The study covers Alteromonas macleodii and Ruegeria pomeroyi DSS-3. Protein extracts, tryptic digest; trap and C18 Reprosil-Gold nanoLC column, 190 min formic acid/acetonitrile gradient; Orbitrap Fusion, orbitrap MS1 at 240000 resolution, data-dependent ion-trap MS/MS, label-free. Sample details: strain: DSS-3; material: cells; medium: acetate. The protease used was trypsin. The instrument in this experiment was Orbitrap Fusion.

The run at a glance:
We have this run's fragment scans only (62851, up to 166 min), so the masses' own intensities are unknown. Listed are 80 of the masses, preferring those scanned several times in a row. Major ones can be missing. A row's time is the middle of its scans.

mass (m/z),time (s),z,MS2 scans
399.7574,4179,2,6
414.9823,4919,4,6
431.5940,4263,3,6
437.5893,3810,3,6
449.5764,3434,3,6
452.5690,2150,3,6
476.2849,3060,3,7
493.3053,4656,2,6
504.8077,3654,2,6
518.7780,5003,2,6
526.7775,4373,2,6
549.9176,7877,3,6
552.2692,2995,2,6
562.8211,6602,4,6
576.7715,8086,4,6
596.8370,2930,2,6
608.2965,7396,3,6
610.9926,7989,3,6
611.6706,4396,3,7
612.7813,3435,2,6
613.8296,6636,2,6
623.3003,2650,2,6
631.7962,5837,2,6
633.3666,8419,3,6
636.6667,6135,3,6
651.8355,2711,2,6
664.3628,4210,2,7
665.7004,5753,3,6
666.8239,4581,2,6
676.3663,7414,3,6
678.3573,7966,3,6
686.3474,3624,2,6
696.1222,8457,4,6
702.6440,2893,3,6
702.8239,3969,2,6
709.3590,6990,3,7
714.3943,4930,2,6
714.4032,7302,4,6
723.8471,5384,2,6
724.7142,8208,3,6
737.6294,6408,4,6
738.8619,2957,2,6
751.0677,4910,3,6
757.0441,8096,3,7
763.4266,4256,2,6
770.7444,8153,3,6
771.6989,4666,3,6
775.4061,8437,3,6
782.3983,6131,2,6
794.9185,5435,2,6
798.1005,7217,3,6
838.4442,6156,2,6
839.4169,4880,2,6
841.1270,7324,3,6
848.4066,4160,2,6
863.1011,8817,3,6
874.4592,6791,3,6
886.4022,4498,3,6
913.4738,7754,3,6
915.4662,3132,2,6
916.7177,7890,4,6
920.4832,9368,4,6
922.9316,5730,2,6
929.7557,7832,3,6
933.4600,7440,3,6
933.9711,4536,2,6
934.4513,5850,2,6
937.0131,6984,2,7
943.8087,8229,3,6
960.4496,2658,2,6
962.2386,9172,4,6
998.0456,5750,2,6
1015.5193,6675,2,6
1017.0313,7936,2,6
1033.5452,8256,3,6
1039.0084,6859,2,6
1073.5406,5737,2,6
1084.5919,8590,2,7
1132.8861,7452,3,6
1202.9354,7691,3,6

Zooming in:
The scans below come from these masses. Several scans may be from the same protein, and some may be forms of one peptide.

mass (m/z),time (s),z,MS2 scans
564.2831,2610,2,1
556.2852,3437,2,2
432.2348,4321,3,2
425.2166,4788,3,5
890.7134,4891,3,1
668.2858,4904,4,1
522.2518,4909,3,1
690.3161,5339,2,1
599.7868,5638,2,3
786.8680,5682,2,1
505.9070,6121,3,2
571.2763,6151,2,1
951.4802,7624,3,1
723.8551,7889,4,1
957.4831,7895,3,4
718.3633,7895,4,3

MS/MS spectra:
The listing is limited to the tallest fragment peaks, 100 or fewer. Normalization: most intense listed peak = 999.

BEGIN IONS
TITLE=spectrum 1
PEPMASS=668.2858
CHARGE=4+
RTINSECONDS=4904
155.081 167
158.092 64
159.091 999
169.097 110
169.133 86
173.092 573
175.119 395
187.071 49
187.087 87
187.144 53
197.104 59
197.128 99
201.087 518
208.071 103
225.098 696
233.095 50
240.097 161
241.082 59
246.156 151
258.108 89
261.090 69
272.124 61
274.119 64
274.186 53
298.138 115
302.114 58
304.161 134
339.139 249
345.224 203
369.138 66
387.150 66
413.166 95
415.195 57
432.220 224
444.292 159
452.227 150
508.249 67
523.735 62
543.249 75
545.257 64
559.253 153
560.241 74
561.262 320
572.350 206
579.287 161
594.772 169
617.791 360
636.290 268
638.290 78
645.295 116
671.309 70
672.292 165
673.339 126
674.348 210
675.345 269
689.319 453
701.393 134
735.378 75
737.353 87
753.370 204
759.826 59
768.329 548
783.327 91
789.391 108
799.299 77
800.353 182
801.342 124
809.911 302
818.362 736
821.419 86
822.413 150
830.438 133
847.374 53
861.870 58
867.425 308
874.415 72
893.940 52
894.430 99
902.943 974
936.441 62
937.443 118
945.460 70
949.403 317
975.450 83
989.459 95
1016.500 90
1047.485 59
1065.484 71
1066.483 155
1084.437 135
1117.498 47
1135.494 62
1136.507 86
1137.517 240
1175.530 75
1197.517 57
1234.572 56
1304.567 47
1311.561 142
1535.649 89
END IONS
First choice: SHNIGEVHDGAATMDWMEQEQER
Certainty: 99%
Source protein: Elongation factor G (fusA, Q5LMR4)
Ions assigned: 155.081 -> int AT-18 | 158.092 -> y1-17 | 159.091 -> immonium W | 173.092 -> int AT | 175.119 -> y1 | 187.071 -> int GE | 197.104 -> a2 | 225.098 -> b2 | 233.095 -> int TM | 240.097 -> int EQ-18 | 258.108 -> int EQ | 261.090 -> int ME | 274.119 -> int DW-28 | 302.114 -> int DW | 304.161 -> y2 | 339.139 -> b3 | 369.138 -> int EQE-18 | 387.150 -> int EQE | 415.195 -> y3-17 | 432.220 -> y3 | 452.227 -> b4 | 523.735 -> b10^2+ | 543.249 -> y4-18 | 559.253 -> b11^2+ | 561.262 -> y4 | 594.772 -> b12^2+ | 636.290 -> b13-18^2+ | 638.290 -> b6 | 645.295 -> b13^2+ | 671.309 -> y5-18 | 672.292 -> y5-17 | 689.319 -> y5 | 737.353 -> b7 | 768.329 -> b15^2+ | 800.353 -> y6-18 | 801.342 -> y6-17 | 818.362 -> y6 | 874.415 -> b8 | 949.403 -> y7 | 1117.498 -> b11 | 1535.649 -> b15

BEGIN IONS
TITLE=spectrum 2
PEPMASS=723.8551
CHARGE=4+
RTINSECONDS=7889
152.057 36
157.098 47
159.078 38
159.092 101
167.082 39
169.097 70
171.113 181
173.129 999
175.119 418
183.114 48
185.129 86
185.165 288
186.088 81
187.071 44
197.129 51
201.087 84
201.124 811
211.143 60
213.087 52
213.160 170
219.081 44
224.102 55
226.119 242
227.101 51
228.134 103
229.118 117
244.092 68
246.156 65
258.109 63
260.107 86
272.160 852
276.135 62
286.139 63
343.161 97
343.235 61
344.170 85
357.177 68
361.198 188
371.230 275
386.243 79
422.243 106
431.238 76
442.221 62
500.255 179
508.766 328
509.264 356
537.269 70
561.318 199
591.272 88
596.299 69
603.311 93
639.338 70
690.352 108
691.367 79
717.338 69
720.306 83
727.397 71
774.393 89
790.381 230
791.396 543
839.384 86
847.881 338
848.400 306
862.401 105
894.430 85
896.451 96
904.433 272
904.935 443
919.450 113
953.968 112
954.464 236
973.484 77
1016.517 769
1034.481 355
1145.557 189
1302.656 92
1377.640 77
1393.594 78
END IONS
First choice: SLAVLDGAVC(cam)VLDANAGVEPQTETVWR + a sodium ion in place of a proton (+21.982 Da) (site open)
Certainty: 90%
Source protein: Elongation factor G (fusA, Q5LMR4)
Ions assigned: 157.098 -> int GV | 159.078 -> int DA-28 | 159.092 -> immonium W | 171.113 -> int AV | 173.129 -> a2 | 175.119 -> y1 | 183.114 -> b2-18 | 185.129 -> int LA | 185.165 -> int VL-28 | 186.088 -> int AN | 187.071 -> int DA | 201.124 -> b2 | 213.160 -> int VL | 226.119 -> int PQ | 228.134 -> int GAV | 229.118 -> int LD | 244.092 -> int DGA | 260.107 -> int VC(cam) | 272.160 -> b3 | 286.139 -> int LDG | 343.161 -> int DGAV | 343.235 -> a4 | 344.170 -> y2-17 | 357.177 -> int LDGA | 361.198 -> y2 | 371.230 -> b4 | 500.255 -> y8-17^2+ | 508.766 -> y8^2+ | 509.264 -> y8^2+ M+1 | 561.318 -> y4 | 690.352 -> y5 | 727.397 -> b8 | 790.381 -> y14^2+ | 791.396 -> y6 | 839.384 -> y15-17^2+ | 847.881 -> y15^2+ | 904.433 -> y16^2+ | 904.935 -> y16^2+ M+1 | 919.450 -> y7 | 953.968 -> y17^2+ | 954.464 -> y17^2+ M+1 | 1016.517 -> y8 | 1377.640 -> y12-17

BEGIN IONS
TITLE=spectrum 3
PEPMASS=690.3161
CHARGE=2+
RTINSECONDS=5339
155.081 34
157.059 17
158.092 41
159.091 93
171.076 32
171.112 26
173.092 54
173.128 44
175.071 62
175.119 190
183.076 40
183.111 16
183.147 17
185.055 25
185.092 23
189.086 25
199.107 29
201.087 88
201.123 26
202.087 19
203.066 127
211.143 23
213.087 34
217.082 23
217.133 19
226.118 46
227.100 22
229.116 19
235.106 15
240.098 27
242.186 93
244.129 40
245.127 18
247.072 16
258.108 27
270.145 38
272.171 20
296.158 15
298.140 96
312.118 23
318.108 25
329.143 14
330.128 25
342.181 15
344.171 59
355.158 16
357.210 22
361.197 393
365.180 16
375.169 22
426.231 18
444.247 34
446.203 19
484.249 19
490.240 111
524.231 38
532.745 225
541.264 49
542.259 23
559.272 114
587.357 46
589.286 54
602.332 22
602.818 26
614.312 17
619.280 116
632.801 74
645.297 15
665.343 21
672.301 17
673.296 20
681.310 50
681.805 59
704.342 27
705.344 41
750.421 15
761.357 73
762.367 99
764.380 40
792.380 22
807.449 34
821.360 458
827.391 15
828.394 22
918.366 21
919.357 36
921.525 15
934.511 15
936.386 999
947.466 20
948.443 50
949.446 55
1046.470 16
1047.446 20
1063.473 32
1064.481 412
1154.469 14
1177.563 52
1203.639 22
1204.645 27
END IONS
First choice: DSLKDMAEEWR
Certainty: 99%
Source protein: Elongation factor G (fusA, Q5LMR4)
Ions assigned: 158.092 -> y1-17 | 159.091 -> immonium W | 173.092 -> int AE-28 | 173.128 -> int SL-28 | 175.071 -> a2 | 175.119 -> y1 | 183.076 -> int AE-18 | 183.111 -> int SL-18 | 185.055 -> b2-18 | 201.087 -> int AE | 201.123 -> int SL | 203.066 -> b2 | 242.186 -> int LK | 244.129 -> int KD | 247.072 -> int DM | 298.140 -> b3-18 | 312.118 -> int AEE-18 | 318.108 -> int DMA | 330.128 -> int AEE | 344.171 -> y2-17 | 357.210 -> int LKD | 361.197 -> y2 | 375.169 -> int KDM | 426.231 -> b4-18 | 444.247 -> b4 | 446.203 -> int KDMA | 490.240 -> y3 | 524.231 -> y8-17^2+ | 532.745 -> y8^2+ | 541.264 -> b5-18 | 559.272 -> b5 | 589.286 -> y9^2+ | 619.280 -> y4 | 632.801 -> y10^2+ | 672.301 -> b6-18 | 681.310 -> prec-18^2+ | 681.805 -> prec-17^2+ | 821.360 -> y6 | 919.357 -> y7-17 | 936.386 -> y7 | 1046.470 -> y8-18 | 1047.446 -> y8-17 | 1064.481 -> y8 | 1177.563 -> y9

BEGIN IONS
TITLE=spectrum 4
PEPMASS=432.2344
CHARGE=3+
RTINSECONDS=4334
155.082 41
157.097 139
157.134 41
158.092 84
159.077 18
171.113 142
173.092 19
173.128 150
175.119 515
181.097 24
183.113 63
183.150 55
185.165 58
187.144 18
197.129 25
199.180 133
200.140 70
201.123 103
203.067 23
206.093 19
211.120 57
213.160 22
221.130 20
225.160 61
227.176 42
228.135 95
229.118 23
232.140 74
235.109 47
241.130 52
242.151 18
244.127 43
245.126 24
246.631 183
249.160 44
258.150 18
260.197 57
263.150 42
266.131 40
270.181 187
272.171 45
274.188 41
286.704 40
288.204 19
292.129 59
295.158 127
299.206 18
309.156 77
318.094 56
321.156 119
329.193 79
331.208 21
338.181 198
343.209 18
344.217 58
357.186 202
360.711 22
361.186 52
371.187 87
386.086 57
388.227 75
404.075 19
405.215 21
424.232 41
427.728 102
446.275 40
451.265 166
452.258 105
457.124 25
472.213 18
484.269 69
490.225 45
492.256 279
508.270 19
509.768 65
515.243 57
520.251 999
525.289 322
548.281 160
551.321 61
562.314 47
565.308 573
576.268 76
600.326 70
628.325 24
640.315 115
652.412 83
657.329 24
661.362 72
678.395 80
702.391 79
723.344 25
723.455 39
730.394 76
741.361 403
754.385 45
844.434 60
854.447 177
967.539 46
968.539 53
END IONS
First choice: AREYPLNLYR
Certainty: 99%
Source protein: Elongation factor G (fusA, Q5LMR4)
Ions assigned: 158.092 -> y1-17 | 175.119 -> y1 | 211.120 -> b2-17 | 309.156 -> b5^2+ | 321.156 -> y2-17 | 329.193 -> a3 | 338.181 -> y2 | 357.186 -> b3 | 388.227 -> y6^2+ | 451.265 -> y3 | 492.256 -> a4 | 520.251 -> b4 | 548.281 -> y4-17 | 565.308 -> y4 | 661.362 -> y5-17 | 678.395 -> y5 | 702.391 -> a6 | 730.394 -> b6 | 844.434 -> b7
Likely also present: GIGVLITDHNVR, 3+, precursor 431.91. Ions: 171.113 -> b2 | 228.135 -> b3 | 274.188 -> y2 | 525.289 -> y4 | 640.315 -> y5 | 741.361 -> y6 | 854.447 -> y7

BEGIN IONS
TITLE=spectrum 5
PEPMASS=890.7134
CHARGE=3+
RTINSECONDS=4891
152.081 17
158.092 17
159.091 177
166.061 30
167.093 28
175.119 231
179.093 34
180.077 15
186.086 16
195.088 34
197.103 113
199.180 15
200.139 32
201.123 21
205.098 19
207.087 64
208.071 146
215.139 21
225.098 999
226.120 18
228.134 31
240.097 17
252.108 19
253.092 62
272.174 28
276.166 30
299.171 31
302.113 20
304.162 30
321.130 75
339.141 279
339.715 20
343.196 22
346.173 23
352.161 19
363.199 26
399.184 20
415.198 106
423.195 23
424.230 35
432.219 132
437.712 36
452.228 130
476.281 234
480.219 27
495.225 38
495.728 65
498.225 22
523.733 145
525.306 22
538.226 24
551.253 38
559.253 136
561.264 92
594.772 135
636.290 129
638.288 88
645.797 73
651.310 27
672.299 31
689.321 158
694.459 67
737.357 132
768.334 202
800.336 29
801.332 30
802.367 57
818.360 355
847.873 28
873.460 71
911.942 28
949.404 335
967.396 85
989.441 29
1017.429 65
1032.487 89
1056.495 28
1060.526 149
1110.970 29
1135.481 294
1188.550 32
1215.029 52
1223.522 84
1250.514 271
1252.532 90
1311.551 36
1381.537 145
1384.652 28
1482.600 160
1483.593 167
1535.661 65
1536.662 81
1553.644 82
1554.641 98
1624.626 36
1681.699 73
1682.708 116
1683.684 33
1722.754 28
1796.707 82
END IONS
Same neutral mass as scan 1, in a different charge state and at about the same time. The peaks in common include scan 1's b15^2+, y1, y2, y3, y4, y5, y6 and y7.
First choice: SHNIGEVHDGAATMDWMEQEQER
Certainty: 99%
Source protein: Elongation factor G (fusA, Q5LMR4)
Ions assigned: 158.092 -> y1-17 | 159.091 -> immonium W | 175.119 -> y1 | 197.103 -> a2 | 200.139 -> int NI-28 | 207.087 -> b2-18 | 225.098 -> b2 | 228.134 -> int NI | 252.108 -> int HN | 253.092 -> int HD | 302.113 -> int DW | 304.162 -> y2 | 321.130 -> b3-18 | 339.141 -> b3 | 352.161 -> int VHD | 415.198 -> y3-17 | 424.230 -> a4 | 432.219 -> y3 | 437.712 -> b8^2+ | 452.228 -> b4 | 495.225 -> b9^2+ | 523.733 -> b10^2+ | 559.253 -> b11^2+ | 561.264 -> y4 | 594.772 -> b12^2+ | 636.290 -> b13-18^2+ | 638.288 -> b6 | 672.299 -> y5-17 | 689.321 -> y5 | 737.357 -> b7 | 768.334 -> b15^2+ | 801.332 -> y6-17 | 818.360 -> y6 | 949.404 -> y7 | 967.396 -> y16^2+ | 989.441 -> b9 | 1110.970 -> b20-18^2+ | 1135.481 -> y8 | 1188.550 -> b12 | 1223.522 -> y21^2+ | 1250.514 -> y9 | 1381.537 -> y10 | 1482.600 -> y11 | 1483.593 -> y11 M+1 | 1535.661 -> b15 | 1536.662 -> b15 M+1 | 1553.644 -> y12 | 1554.641 -> y12 M+1 | 1681.699 -> y14 | 1682.708 -> y14 M+1 | 1796.707 -> y15

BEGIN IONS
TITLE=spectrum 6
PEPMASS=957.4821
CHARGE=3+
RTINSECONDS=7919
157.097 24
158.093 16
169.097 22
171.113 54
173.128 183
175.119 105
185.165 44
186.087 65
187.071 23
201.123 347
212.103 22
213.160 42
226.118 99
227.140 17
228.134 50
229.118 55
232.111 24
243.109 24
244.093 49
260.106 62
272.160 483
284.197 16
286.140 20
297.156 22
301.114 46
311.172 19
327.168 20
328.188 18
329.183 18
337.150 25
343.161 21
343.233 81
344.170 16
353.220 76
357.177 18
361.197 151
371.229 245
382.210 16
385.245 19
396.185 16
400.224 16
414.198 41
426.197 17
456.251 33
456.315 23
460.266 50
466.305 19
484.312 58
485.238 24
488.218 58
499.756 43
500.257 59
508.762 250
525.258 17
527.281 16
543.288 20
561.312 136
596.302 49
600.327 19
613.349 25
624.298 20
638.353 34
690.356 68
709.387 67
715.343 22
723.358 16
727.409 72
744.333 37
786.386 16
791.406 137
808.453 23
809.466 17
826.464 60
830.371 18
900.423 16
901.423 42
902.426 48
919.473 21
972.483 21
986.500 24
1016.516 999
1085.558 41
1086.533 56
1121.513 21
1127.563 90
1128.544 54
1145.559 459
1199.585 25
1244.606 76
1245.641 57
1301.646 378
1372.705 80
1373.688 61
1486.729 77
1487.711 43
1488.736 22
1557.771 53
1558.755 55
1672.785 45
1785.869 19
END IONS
Compared with scan 2, the neutral mass is about 21.97 Da lighter. The peaks in common include scan 2's b4, y1, y2, y4, y5, y6, y8 and y8^2+.
First choice: SLAVLDGAVC(cam)VLDANAGVEPQTETVWR
Certainty: 99%
Source protein: Elongation factor G (fusA, Q5LMR4)
Ions assigned: 157.097 -> int GV | 158.093 -> y1-17 | 171.113 -> int AV | 173.128 -> a2 | 175.119 -> y1 | 185.165 -> int VL-28 | 186.087 -> int AN | 187.071 -> int DA | 201.123 -> b2 | 213.160 -> int VL | 226.118 -> int PQ | 228.134 -> int GAV | 229.118 -> int LD | 232.111 -> int VC(cam)-28 | 243.109 -> int NAG | 244.093 -> int DGA | 260.106 -> int VC(cam) | 272.160 -> b3 | 284.197 -> int LAV | 286.140 -> int LDG | 301.114 -> int DAN | 327.168 -> int PQT | 328.188 -> int VLD | 343.161 -> int DGAV | 343.233 -> a4 | 344.170 -> y2-17 | 353.220 -> b4-18 | 357.177 -> int LDGA | 361.197 -> y2 | 371.229 -> b4 | 414.198 -> int LDAN | 456.315 -> a5 | 460.266 -> y3 | 466.305 -> b5-18 | 484.312 -> b5 | 488.218 -> int C(cam)VLD | 499.756 -> y8-18^2+ | 508.762 -> y8^2+ | 561.312 -> y4 | 638.353 -> b7-18 | 690.356 -> y5 | 709.387 -> b8-18 | 791.406 -> y6 | 808.453 -> b9-18 | 826.464 -> b9 | 902.426 -> y7-17 | 919.473 -> y7 | 986.500 -> b10 | 1016.516 -> y8 | 1085.558 -> b11 | 1145.559 -> y9 | 1301.646 -> y11 | 1486.729 -> y13 | 1557.771 -> y14 | 1672.785 -> y15 | 1785.869 -> y16

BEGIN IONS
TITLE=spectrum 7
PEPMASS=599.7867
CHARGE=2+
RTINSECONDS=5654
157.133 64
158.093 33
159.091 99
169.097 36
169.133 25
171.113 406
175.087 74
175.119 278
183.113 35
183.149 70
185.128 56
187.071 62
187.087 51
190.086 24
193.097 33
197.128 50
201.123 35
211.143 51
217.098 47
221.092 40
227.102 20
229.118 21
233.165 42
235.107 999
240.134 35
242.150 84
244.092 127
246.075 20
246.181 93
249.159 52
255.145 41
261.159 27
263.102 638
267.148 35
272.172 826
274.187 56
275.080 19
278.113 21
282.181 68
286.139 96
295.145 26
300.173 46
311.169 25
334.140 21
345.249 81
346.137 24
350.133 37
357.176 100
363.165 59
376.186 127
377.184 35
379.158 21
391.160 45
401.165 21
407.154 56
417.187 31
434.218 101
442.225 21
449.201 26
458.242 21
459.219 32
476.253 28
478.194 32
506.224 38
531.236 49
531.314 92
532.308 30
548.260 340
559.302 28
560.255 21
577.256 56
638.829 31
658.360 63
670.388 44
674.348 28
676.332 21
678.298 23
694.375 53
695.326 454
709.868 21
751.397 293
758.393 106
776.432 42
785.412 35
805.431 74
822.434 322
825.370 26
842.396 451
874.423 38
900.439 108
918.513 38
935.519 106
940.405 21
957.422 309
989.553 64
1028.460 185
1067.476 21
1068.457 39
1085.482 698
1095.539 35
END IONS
First choice: IGADFFNC(cam)VR
Certainty: 99%
Source protein: Elongation factor G (fusA, Q5LMR4)
Ions assigned: 158.093 -> y1-17 | 171.113 -> b2 | 175.119 -> y1 | 242.150 -> b3 | 244.092 -> int GAD | 274.187 -> y2 | 334.140 -> int ADF | 357.176 -> b4 | 391.160 -> int GADF | 417.187 -> y3-17 | 434.218 -> y3 | 506.224 -> y8-17^2+ | 531.236 -> y4-17 | 548.260 -> y4 | 678.298 -> y5-17 | 695.326 -> y5 | 825.370 -> y6-17 | 842.396 -> y6 | 940.405 -> y7-17 | 957.422 -> y7 | 1028.460 -> y8 | 1067.476 -> y9-18 | 1068.457 -> y9-17 | 1085.482 -> y9

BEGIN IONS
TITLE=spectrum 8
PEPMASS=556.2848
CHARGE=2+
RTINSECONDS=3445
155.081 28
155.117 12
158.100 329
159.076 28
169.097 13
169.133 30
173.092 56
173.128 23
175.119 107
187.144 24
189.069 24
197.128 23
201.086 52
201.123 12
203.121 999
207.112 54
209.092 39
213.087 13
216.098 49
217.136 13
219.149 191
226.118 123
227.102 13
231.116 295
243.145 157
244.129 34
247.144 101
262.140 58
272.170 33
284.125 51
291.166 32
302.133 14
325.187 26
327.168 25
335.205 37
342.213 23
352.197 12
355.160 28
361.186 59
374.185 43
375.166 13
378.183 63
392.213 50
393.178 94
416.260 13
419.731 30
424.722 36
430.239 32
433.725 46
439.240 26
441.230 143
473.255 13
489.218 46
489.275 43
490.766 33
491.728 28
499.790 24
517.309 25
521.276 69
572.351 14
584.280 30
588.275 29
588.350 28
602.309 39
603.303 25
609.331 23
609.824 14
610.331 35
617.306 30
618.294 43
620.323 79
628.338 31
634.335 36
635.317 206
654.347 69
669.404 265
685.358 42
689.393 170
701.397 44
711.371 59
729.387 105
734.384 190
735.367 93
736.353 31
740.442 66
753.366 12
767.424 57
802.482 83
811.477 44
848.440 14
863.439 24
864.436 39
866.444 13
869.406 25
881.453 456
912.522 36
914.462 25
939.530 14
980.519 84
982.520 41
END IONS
First choice: MVFVNKMDK
Certainty: 99%
Source protein: Elongation factor G (fusA, Q5LMR4)
Ions assigned: 203.121 -> a2 | 219.149 -> int VF-28 | 231.116 -> b2 | 243.145 -> int NK | 244.129 -> y2-18 | 247.144 -> int VF | 262.140 -> y2 | 342.213 -> int VNK | 361.186 -> int FVN | 374.185 -> int NKM | 375.166 -> y3-18 | 378.183 -> b3 | 393.178 -> y3 | 441.230 -> y7^2+ | 473.255 -> int VNKM | 490.766 -> y8^2+ | 521.276 -> y4 | 617.306 -> y5-18 | 618.294 -> y5-17 | 635.317 -> y5 | 734.384 -> y6 | 863.439 -> y7-18 | 864.436 -> y7-17 | 881.453 -> y7 | 980.519 -> y8
Likely also present: AETAAPGVGALR, 2+, precursor 556.81. Ions: 175.119 -> y1 | 201.086 -> b2 | 302.133 -> b3 | 416.260 -> y4 | 572.351 -> y6 | 669.404 -> y7 | 740.442 -> y8 | 811.477 -> y9 | 912.522 -> y10

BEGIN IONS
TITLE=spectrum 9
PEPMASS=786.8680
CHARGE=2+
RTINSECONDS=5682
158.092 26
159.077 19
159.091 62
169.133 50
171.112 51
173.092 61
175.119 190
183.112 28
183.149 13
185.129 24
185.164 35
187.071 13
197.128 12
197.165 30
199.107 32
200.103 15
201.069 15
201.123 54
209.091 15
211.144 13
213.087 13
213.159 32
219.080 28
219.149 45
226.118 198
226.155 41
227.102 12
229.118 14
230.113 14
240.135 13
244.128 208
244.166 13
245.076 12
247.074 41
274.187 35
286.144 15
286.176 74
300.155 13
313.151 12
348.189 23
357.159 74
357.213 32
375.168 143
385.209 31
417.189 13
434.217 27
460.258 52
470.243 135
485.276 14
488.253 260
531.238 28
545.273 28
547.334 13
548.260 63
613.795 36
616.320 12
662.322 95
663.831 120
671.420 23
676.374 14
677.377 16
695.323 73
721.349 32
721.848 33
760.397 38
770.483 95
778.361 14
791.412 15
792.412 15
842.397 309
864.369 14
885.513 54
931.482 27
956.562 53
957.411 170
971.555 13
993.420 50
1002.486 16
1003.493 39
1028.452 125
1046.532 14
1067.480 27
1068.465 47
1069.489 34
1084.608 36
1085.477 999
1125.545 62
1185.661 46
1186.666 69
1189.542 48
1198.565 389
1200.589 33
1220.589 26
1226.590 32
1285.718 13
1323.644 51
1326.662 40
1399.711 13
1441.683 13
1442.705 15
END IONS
Relative to scan 7, the neutral mass is about 374.16 Da heavier. Recurring here: scan 7's y2, y3, y4, y5, y6, y7, y8 and y9. Moved by the same mass: that scan's b2 to 545.273 (b5 here).
First choice: MDKIGADFFNC(cam)VR
Certainty: 99%
Source protein: Elongation factor G (fusA, Q5LMR4)
Ions assigned: 158.092 -> y1-17 | 159.077 -> int AD-28 | 171.112 -> int IG | 175.119 -> y1 | 187.071 -> int AD | 219.080 -> a2 | 244.128 -> int DK | 247.074 -> b2 | 274.187 -> y2 | 357.159 -> b3-18 | 357.213 -> int DKI | 375.168 -> b3 | 417.189 -> y3-17 | 434.217 -> y3 | 460.258 -> a4 | 470.243 -> b4-18 | 488.253 -> b4 | 531.238 -> y4-17 | 545.273 -> b5 | 548.260 -> y4 | 663.831 -> y11^2+ | 695.323 -> y5 | 721.349 -> y12^2+ | 721.848 -> y12^2+ M+1 | 778.361 -> prec-17^2+ | 842.397 -> y6 | 957.411 -> y7 | 1028.452 -> y8 | 1067.480 -> y9-18 | 1068.465 -> y9-17 | 1085.477 -> y9 | 1198.565 -> y10 | 1326.662 -> y11 | 1441.683 -> y12

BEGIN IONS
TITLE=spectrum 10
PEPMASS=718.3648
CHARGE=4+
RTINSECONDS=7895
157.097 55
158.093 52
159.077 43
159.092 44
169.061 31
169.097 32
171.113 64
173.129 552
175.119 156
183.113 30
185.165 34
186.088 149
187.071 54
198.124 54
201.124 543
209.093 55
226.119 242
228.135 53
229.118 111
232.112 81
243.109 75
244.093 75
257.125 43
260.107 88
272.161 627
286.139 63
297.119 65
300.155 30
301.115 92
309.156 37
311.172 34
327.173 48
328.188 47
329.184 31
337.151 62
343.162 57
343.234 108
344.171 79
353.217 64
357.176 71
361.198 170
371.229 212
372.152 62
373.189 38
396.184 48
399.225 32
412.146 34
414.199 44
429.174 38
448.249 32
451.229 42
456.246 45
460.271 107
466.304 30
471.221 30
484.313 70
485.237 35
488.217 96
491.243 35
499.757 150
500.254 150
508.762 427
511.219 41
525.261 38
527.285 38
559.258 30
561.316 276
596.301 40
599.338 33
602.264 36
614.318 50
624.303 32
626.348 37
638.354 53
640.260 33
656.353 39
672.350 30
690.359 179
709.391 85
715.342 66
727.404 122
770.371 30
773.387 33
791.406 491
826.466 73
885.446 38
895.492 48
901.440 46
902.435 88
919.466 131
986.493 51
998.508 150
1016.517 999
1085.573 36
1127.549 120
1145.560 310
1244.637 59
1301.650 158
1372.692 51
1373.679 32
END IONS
The same neutral mass as scan 6, in a different charge state and at about the same time. The peaks in common include scan 6's y4, y5, y6, y7, y8, y8^2+, y9 and y11.
First choice: SLAVLDGAVC(cam)VLDANAGVEPQTETVWR
Certainty: 99%
Source protein: Elongation factor G (fusA, Q5LMR4)
Ions assigned: 157.097 -> int GV | 158.093 -> y1-17 | 159.077 -> int DA-28 | 159.092 -> immonium W | 171.113 -> int AV | 173.129 -> a2 | 175.119 -> y1 | 183.113 -> b2-18 | 186.088 -> int AN | 187.071 -> int DA | 198.124 -> int PQ-28 | 201.124 -> b2 | 226.119 -> int PQ | 228.135 -> int GAV | 229.118 -> int LD | 232.112 -> int VC(cam)-28 | 243.109 -> int NAG | 244.093 -> int DGA | 257.125 -> int ANA | 260.107 -> int VC(cam) | 272.161 -> b3 | 286.139 -> int LDG | 300.155 -> int LDA | 301.115 -> int DAN | 328.188 -> int VLD | 343.162 -> int DGAV | 343.234 -> a4 | 344.171 -> y2-17 | 353.217 -> b4-18 | 357.176 -> int LDGA | 361.198 -> y2 | 371.229 -> b4 | 372.152 -> int DANA | 373.189 -> int C(cam)VL | 399.225 -> int AVLD | 414.199 -> int LDAN | 451.229 -> y7-18^2+ | 460.271 -> y3 | 466.304 -> b5-18 | 484.313 -> b5 | 488.217 -> int C(cam)VLD | 499.757 -> y8-18^2+ | 500.254 -> y8-17^2+ | 508.762 -> y8^2+ | 561.316 -> y4 | 599.338 -> b6 | 638.354 -> b7-18 | 672.350 -> y5-18 | 690.359 -> y5 | 709.391 -> b8-18 | 727.404 -> b8 | 773.387 -> y6-18 | 791.406 -> y6 | 826.466 -> b9 | 902.435 -> y7-17 | 919.466 -> y7 | 986.493 -> b10 | 998.508 -> y8-18 | 1016.517 -> y8 | 1085.573 -> b11 | 1127.549 -> y9-18 | 1145.560 -> y9 | 1244.637 -> y10 | 1301.650 -> y11 | 1372.692 -> y12

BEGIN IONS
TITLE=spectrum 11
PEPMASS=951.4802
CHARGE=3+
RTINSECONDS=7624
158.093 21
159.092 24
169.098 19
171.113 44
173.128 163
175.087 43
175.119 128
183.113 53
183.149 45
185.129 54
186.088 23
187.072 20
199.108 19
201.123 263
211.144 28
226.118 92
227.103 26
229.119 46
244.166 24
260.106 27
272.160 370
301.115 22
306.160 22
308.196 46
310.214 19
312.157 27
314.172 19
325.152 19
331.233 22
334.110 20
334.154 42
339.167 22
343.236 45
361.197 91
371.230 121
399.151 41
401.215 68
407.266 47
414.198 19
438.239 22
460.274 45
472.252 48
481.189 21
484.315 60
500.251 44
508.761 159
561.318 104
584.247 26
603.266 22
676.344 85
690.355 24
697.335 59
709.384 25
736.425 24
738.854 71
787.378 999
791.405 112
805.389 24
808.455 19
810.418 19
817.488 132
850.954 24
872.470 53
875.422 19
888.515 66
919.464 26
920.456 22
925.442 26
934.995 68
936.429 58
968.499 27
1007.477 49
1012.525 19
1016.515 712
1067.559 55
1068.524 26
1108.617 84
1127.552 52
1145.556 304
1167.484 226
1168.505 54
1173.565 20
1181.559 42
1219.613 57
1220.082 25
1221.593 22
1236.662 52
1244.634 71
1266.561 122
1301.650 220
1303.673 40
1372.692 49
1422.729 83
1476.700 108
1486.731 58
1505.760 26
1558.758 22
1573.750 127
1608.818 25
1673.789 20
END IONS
Against scan 6, the neutral mass is about 18.01 Da lighter. Shared peaks include that scan's y5, y6, y7, y8, y8^2+, y9, y11 and y13. Shifted by that mass: that scan's b9 to 808.455, b10 to 968.499, b11 to 1067.559.
First choice: SLAVLD(-h2o)GAVC(cam)VLDANAGVEPQTETVWR
Certainty: 85%
Source protein: Elongation factor G (fusA, Q5LMR4)
Ions assigned: 158.093 -> y1-17 | 159.092 -> immonium W | 171.113 -> int AV | 173.128 -> a2 | 175.119 -> y1 | 183.113 -> b2-18 | 185.129 -> int LA | 186.088 -> int AN | 187.072 -> int DA | 199.108 -> int EP-28 | 201.123 -> b2 | 226.118 -> int PQ | 227.103 -> int EP | 229.119 -> int LD | 244.166 -> a3 | 260.106 -> int VC(cam) | 272.160 -> b3 | 301.115 -> int DAN | 325.152 -> int D(-h2o)GAV | 339.167 -> int LD(-h2o)GA | 343.236 -> a4 | 361.197 -> y2 | 371.230 -> b4 | 414.198 -> int LDAN | 460.274 -> y3 | 484.315 -> b5 | 500.251 -> y8-17^2+ | 508.761 -> y8^2+ | 561.318 -> y4 | 690.355 -> y5 | 709.384 -> b8 | 791.405 -> y6 | 808.455 -> b9 | 919.464 -> y7 | 968.499 -> b10 | 1016.515 -> y8 | 1067.559 -> b11 | 1127.552 -> y9-18 | 1145.556 -> y9 | 1244.634 -> y10 | 1301.650 -> y11 | 1372.692 -> y12 | 1486.731 -> y13 | 1608.818 -> b17

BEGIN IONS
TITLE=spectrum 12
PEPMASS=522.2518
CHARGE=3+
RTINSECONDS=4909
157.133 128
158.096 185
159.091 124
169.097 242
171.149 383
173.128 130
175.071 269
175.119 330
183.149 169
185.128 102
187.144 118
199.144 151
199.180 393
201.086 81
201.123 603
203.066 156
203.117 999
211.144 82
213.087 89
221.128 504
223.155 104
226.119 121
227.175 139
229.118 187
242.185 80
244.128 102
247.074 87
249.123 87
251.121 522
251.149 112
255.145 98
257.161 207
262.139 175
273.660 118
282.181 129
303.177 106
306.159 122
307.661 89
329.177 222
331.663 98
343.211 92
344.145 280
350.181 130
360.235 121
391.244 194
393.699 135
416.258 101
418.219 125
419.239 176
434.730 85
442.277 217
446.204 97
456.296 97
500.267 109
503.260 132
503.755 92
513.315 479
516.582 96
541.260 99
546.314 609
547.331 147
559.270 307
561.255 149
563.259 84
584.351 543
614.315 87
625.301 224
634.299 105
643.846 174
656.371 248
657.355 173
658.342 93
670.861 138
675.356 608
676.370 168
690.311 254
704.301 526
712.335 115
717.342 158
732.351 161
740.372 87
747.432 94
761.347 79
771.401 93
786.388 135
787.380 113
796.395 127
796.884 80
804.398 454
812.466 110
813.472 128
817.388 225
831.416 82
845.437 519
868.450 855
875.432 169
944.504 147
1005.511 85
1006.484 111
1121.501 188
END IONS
Against scan 3, this peptide measures about 185.12 Da heavier. Recurring here: scan 3's b2 and b5. Shifted by that mass: scan 3's y1 to 360.235 (y3 here), y2 to 546.314 (y4 here), y3 to 675.356 (y5 here), y4 to 804.398 (y6 here), y6 to 1006.484 (y8 here).
First choice: DSLKDMAEEWRGK
Certainty: 99%
Source protein: Elongation factor G (fusA, Q5LMR4)
Ions assigned: 159.091 -> immonium W | 175.071 -> a2 | 203.066 -> b2 | 273.660 -> y4^2+ | 329.177 -> y5-18^2+ | 343.211 -> y3-17 | 360.235 -> y3 | 393.699 -> y6-18^2+ | 446.204 -> int KDMA | 541.260 -> b5-18 | 546.314 -> y4 | 559.270 -> b5 | 561.255 -> y9^2+ | 625.301 -> y10^2+ | 675.356 -> y5 | 690.311 -> b6 | 761.347 -> b7 | 786.388 -> y6-18 | 804.398 -> y6 | 875.432 -> y7 | 1006.484 -> y8 | 1121.501 -> y9
Likely also present: FMPALHPDAELAPR, 3+, precursor 522.27. Ions: 175.119 -> y1 | 656.371 -> y6 | 771.401 -> y7 | 868.450 -> y8 | 1005.511 -> y9

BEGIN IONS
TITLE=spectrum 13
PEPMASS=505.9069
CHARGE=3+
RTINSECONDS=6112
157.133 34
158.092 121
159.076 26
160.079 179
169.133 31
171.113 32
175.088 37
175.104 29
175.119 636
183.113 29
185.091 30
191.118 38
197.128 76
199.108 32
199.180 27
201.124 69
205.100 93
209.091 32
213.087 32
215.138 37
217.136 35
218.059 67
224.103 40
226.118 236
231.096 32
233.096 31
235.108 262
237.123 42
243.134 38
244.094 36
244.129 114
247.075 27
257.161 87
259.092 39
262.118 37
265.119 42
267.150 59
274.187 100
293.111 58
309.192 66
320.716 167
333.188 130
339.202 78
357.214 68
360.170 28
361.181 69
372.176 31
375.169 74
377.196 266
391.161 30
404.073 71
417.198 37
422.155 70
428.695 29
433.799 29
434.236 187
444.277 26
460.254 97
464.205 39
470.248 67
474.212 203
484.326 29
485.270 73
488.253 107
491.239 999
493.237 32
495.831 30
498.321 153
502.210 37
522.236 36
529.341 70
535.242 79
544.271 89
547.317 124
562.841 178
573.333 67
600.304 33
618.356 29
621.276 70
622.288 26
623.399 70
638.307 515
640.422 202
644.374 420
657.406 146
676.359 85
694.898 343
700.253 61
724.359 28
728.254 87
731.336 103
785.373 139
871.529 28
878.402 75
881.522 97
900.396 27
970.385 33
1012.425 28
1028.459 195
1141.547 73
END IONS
Compared with scan 9, this peptide measures about 57.02 Da lighter. Recurring here: that scan's b2, b3, b4, y1 and y2. Shifted by that mass: scan 9's y3 to 377.196, y4 to 491.239, y5 to 638.307, y6 to 785.373, y7 to 900.396.
First choice: MDKIGADFFNCVR
Certainty: 99%
Source protein: Elongation factor G (fusA, Q5LMR4)
Ions assigned: 158.092 -> y1-17 | 175.119 -> y1 | 244.094 -> int GAD | 247.075 -> b2 | 257.161 -> y2-17 | 274.187 -> y2 | 357.214 -> int DKI | 360.170 -> y3-17 | 375.169 -> b3 | 377.196 -> y3 | 391.161 -> int GADF | 474.212 -> y4-17 | 488.253 -> b4 | 491.239 -> y4 | 621.276 -> y5-17 | 638.307 -> y5 | 731.336 -> b7 | 785.373 -> y6 | 878.402 -> b8 | 900.396 -> y7 | 1028.459 -> y9 | 1141.547 -> y10

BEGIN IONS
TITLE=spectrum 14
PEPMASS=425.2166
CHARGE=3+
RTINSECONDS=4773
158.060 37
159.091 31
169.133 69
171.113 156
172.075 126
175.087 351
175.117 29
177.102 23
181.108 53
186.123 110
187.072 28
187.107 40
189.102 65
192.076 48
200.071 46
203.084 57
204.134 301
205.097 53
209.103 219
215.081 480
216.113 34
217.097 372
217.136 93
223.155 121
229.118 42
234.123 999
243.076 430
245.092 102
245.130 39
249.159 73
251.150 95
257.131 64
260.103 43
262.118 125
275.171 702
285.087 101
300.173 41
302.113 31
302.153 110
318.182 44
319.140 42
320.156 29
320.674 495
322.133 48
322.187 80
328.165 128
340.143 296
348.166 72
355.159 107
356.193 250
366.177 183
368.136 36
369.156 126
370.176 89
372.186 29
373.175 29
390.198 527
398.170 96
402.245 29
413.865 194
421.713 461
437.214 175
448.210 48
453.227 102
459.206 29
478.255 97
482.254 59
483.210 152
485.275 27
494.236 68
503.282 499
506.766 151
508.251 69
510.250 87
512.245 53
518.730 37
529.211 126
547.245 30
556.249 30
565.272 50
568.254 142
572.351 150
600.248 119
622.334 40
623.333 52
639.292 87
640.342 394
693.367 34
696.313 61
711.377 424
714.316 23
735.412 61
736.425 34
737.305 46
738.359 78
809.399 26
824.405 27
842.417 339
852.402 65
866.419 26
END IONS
First choice: NFGIMAHIDAGK
Certainty: 99%
Source protein: Elongation factor G (fusA, Q5LMR4)
Ions assigned: 171.113 -> int GI | 177.102 -> int FG-28 | 181.108 -> int AH-28 | 186.123 -> y2-18 | 187.072 -> int DA | 187.107 -> y2-17 | 203.084 -> int MA | 204.134 -> y2 | 205.097 -> int FG | 209.103 -> int AH | 217.136 -> int IM-28 | 223.155 -> int HI-28 | 229.118 -> int ID | 234.123 -> a2 | 245.092 -> b2-17 | 245.130 -> int IM | 251.150 -> int HI | 262.118 -> b2 | 275.171 -> y3 | 302.113 -> b3-17 | 302.153 -> int GIM | 318.182 -> int FGI | 319.140 -> b3 | 320.674 -> y6^2+ | 322.187 -> int AHI | 340.143 -> int MAH | 356.193 -> y7^2+ | 366.177 -> int HID | 372.186 -> y4-18 | 373.175 -> y4-17 | 390.198 -> y4 | 421.713 -> y8^2+ | 437.214 -> int AHID | 453.227 -> int IMAH | 478.255 -> y9^2+ | 485.275 -> y5-18 | 503.282 -> y5 | 506.766 -> y10^2+ | 622.334 -> y6-18 | 640.342 -> y6 | 693.367 -> y7-18 | 711.377 -> y7 | 824.405 -> y8-18 | 842.417 -> y8

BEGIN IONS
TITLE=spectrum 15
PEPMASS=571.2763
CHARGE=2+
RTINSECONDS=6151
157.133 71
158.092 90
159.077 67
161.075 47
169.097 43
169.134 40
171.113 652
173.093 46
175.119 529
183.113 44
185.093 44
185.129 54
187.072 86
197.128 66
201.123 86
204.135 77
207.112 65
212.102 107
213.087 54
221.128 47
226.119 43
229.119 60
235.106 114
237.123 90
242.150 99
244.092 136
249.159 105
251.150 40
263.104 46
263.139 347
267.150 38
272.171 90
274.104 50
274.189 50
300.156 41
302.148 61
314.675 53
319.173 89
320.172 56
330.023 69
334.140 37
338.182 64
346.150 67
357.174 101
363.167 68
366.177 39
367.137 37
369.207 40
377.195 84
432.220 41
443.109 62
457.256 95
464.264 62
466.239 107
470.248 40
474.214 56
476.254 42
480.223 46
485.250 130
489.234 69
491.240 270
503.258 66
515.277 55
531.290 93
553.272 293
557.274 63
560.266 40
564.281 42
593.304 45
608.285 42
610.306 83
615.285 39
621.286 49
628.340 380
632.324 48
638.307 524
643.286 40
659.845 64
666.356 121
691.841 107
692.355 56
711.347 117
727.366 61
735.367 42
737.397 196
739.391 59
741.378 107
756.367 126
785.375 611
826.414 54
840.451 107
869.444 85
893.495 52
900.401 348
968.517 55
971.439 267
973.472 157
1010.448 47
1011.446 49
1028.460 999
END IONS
Against scan 7, the neutral mass is about 57.02 Da lighter. Shared peaks include that scan's b2, b3, b4, y1 and y2. Shifted by that mass: that scan's y3 to 377.195, y4 to 491.240, y5 to 638.307, y6 to 785.375, y7 to 900.401.
First choice: IGADFFNCVR
Certainty: 99%
Source protein: Elongation factor G (fusA, Q5LMR4)
Ions assigned: 158.092 -> y1-17 | 159.077 -> int AD-28 | 171.113 -> b2 | 175.119 -> y1 | 187.072 -> int AD | 235.106 -> int DF-28 | 242.150 -> b3 | 244.092 -> int GAD | 263.104 -> int DF | 274.189 -> y2 | 334.140 -> int ADF | 357.174 -> b4 | 377.195 -> y3 | 474.214 -> y4-17 | 491.240 -> y4 | 621.286 -> y5-17 | 638.307 -> y5 | 785.375 -> y6 | 900.401 -> y7 | 971.439 -> y8 | 1010.448 -> y9-18 | 1011.446 -> y9-18 M+1 | 1028.460 -> y9

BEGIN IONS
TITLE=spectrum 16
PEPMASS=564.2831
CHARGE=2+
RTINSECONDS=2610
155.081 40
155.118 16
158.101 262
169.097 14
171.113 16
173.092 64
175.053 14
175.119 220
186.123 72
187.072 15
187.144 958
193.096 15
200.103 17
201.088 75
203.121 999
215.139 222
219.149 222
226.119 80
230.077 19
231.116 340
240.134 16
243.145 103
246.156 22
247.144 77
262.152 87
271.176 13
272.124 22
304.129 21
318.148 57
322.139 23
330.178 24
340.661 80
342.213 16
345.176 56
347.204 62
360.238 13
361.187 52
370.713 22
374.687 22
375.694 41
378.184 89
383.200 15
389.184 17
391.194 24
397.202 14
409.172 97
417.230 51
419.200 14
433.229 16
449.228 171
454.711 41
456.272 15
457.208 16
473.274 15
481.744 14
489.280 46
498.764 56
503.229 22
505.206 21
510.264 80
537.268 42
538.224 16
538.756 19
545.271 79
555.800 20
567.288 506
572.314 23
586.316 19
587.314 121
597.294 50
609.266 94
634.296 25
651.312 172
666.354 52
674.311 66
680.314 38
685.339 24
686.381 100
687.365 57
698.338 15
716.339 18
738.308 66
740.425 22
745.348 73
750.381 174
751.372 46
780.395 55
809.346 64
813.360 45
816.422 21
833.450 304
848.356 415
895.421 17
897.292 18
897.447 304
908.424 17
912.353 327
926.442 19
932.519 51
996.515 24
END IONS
Compared with scan 8, this peptide measures about 16.00 Da heavier. Recurring here: scan 8's b2 and b3. Moved by the same mass: that scan's y3 to 409.172, y4 to 537.268, y5 to 651.312, y6 to 750.381, y7 to 897.447.
First choice: MVFVNKM(ox)DK
Certainty: 99%
Source protein: Elongation factor G (fusA, Q5LMR4)
Ions assigned: 203.121 -> a2 | 231.116 -> b2 | 342.213 -> int VNK | 345.176 -> y3-64 | 361.187 -> int FVN | 375.694 -> y6^2+ | 378.184 -> b3 | 409.172 -> y3 | 417.230 -> y7-64^2+ | 449.228 -> y7^2+ | 473.274 -> y4-64 | 489.280 -> int FVNK | 498.764 -> y8^2+ | 505.206 -> int NKM(ox)D | 537.268 -> y4 | 587.314 -> y5-64 | 651.312 -> y5 | 686.381 -> y6-64 | 750.381 -> y6 | 833.450 -> y7-64 | 897.447 -> y7 | 932.519 -> y8-64 | 996.515 -> y8
Likely also present: AGGKHNDLDNVGYTAR, 3+, precursor 563.27. Ions: 175.119 -> y1 | 246.156 -> y2 | 347.204 -> y3 | 510.264 -> y4 | 567.288 -> y5 | 666.354 -> y6 | 680.314 -> b7 | 780.395 -> y7 | 895.421 -> y8 | 908.424 -> b9

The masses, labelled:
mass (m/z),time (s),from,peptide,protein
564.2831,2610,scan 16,MVFVNKM(ox)DK,fusA
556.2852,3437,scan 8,MVFVNKMDK,fusA
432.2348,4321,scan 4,AREYPLNLYR,fusA
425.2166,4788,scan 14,NFGIMAHIDAGK,fusA
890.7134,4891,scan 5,SHNIGEVHDGAATMDWMEQEQER,fusA
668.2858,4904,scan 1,SHNIGEVHDGAATMDWMEQEQER,fusA
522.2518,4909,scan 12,DSLKDMAEEWRGK,fusA
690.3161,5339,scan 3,DSLKDMAEEWR,fusA
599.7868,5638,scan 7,IGADFFNC(cam)VR,fusA
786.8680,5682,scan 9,MDKIGADFFNC(cam)VR,fusA
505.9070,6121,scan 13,MDKIGADFFNCVR,fusA
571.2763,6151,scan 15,IGADFFNCVR,fusA
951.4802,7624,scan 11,SLAVLD(-h2o)GAVC(cam)VLDANAGVEPQTETVWR,fusA
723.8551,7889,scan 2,SLAVLDGAVC(cam)VLDANAGVEPQTETVWR + a sodium ion in place of a proton (+21.982 Da) (site open),fusA
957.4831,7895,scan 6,SLAVLDGAVC(cam)VLDANAGVEPQTETVWR,fusA
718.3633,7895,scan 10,SLAVLDGAVC(cam)VLDANAGVEPQTETVWR,fusA

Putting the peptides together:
- Scans 1, 2, 3, 4, 5, 6, 7, 8, 9, 10, 11, 12, 13, 14, 15 and 16: 9 peptides of Elongation factor G (fusA, Q5LMR4). These scans cover residues 2-23, 37-59, 106-132, 142-160 and 213-225 of its 705 residues.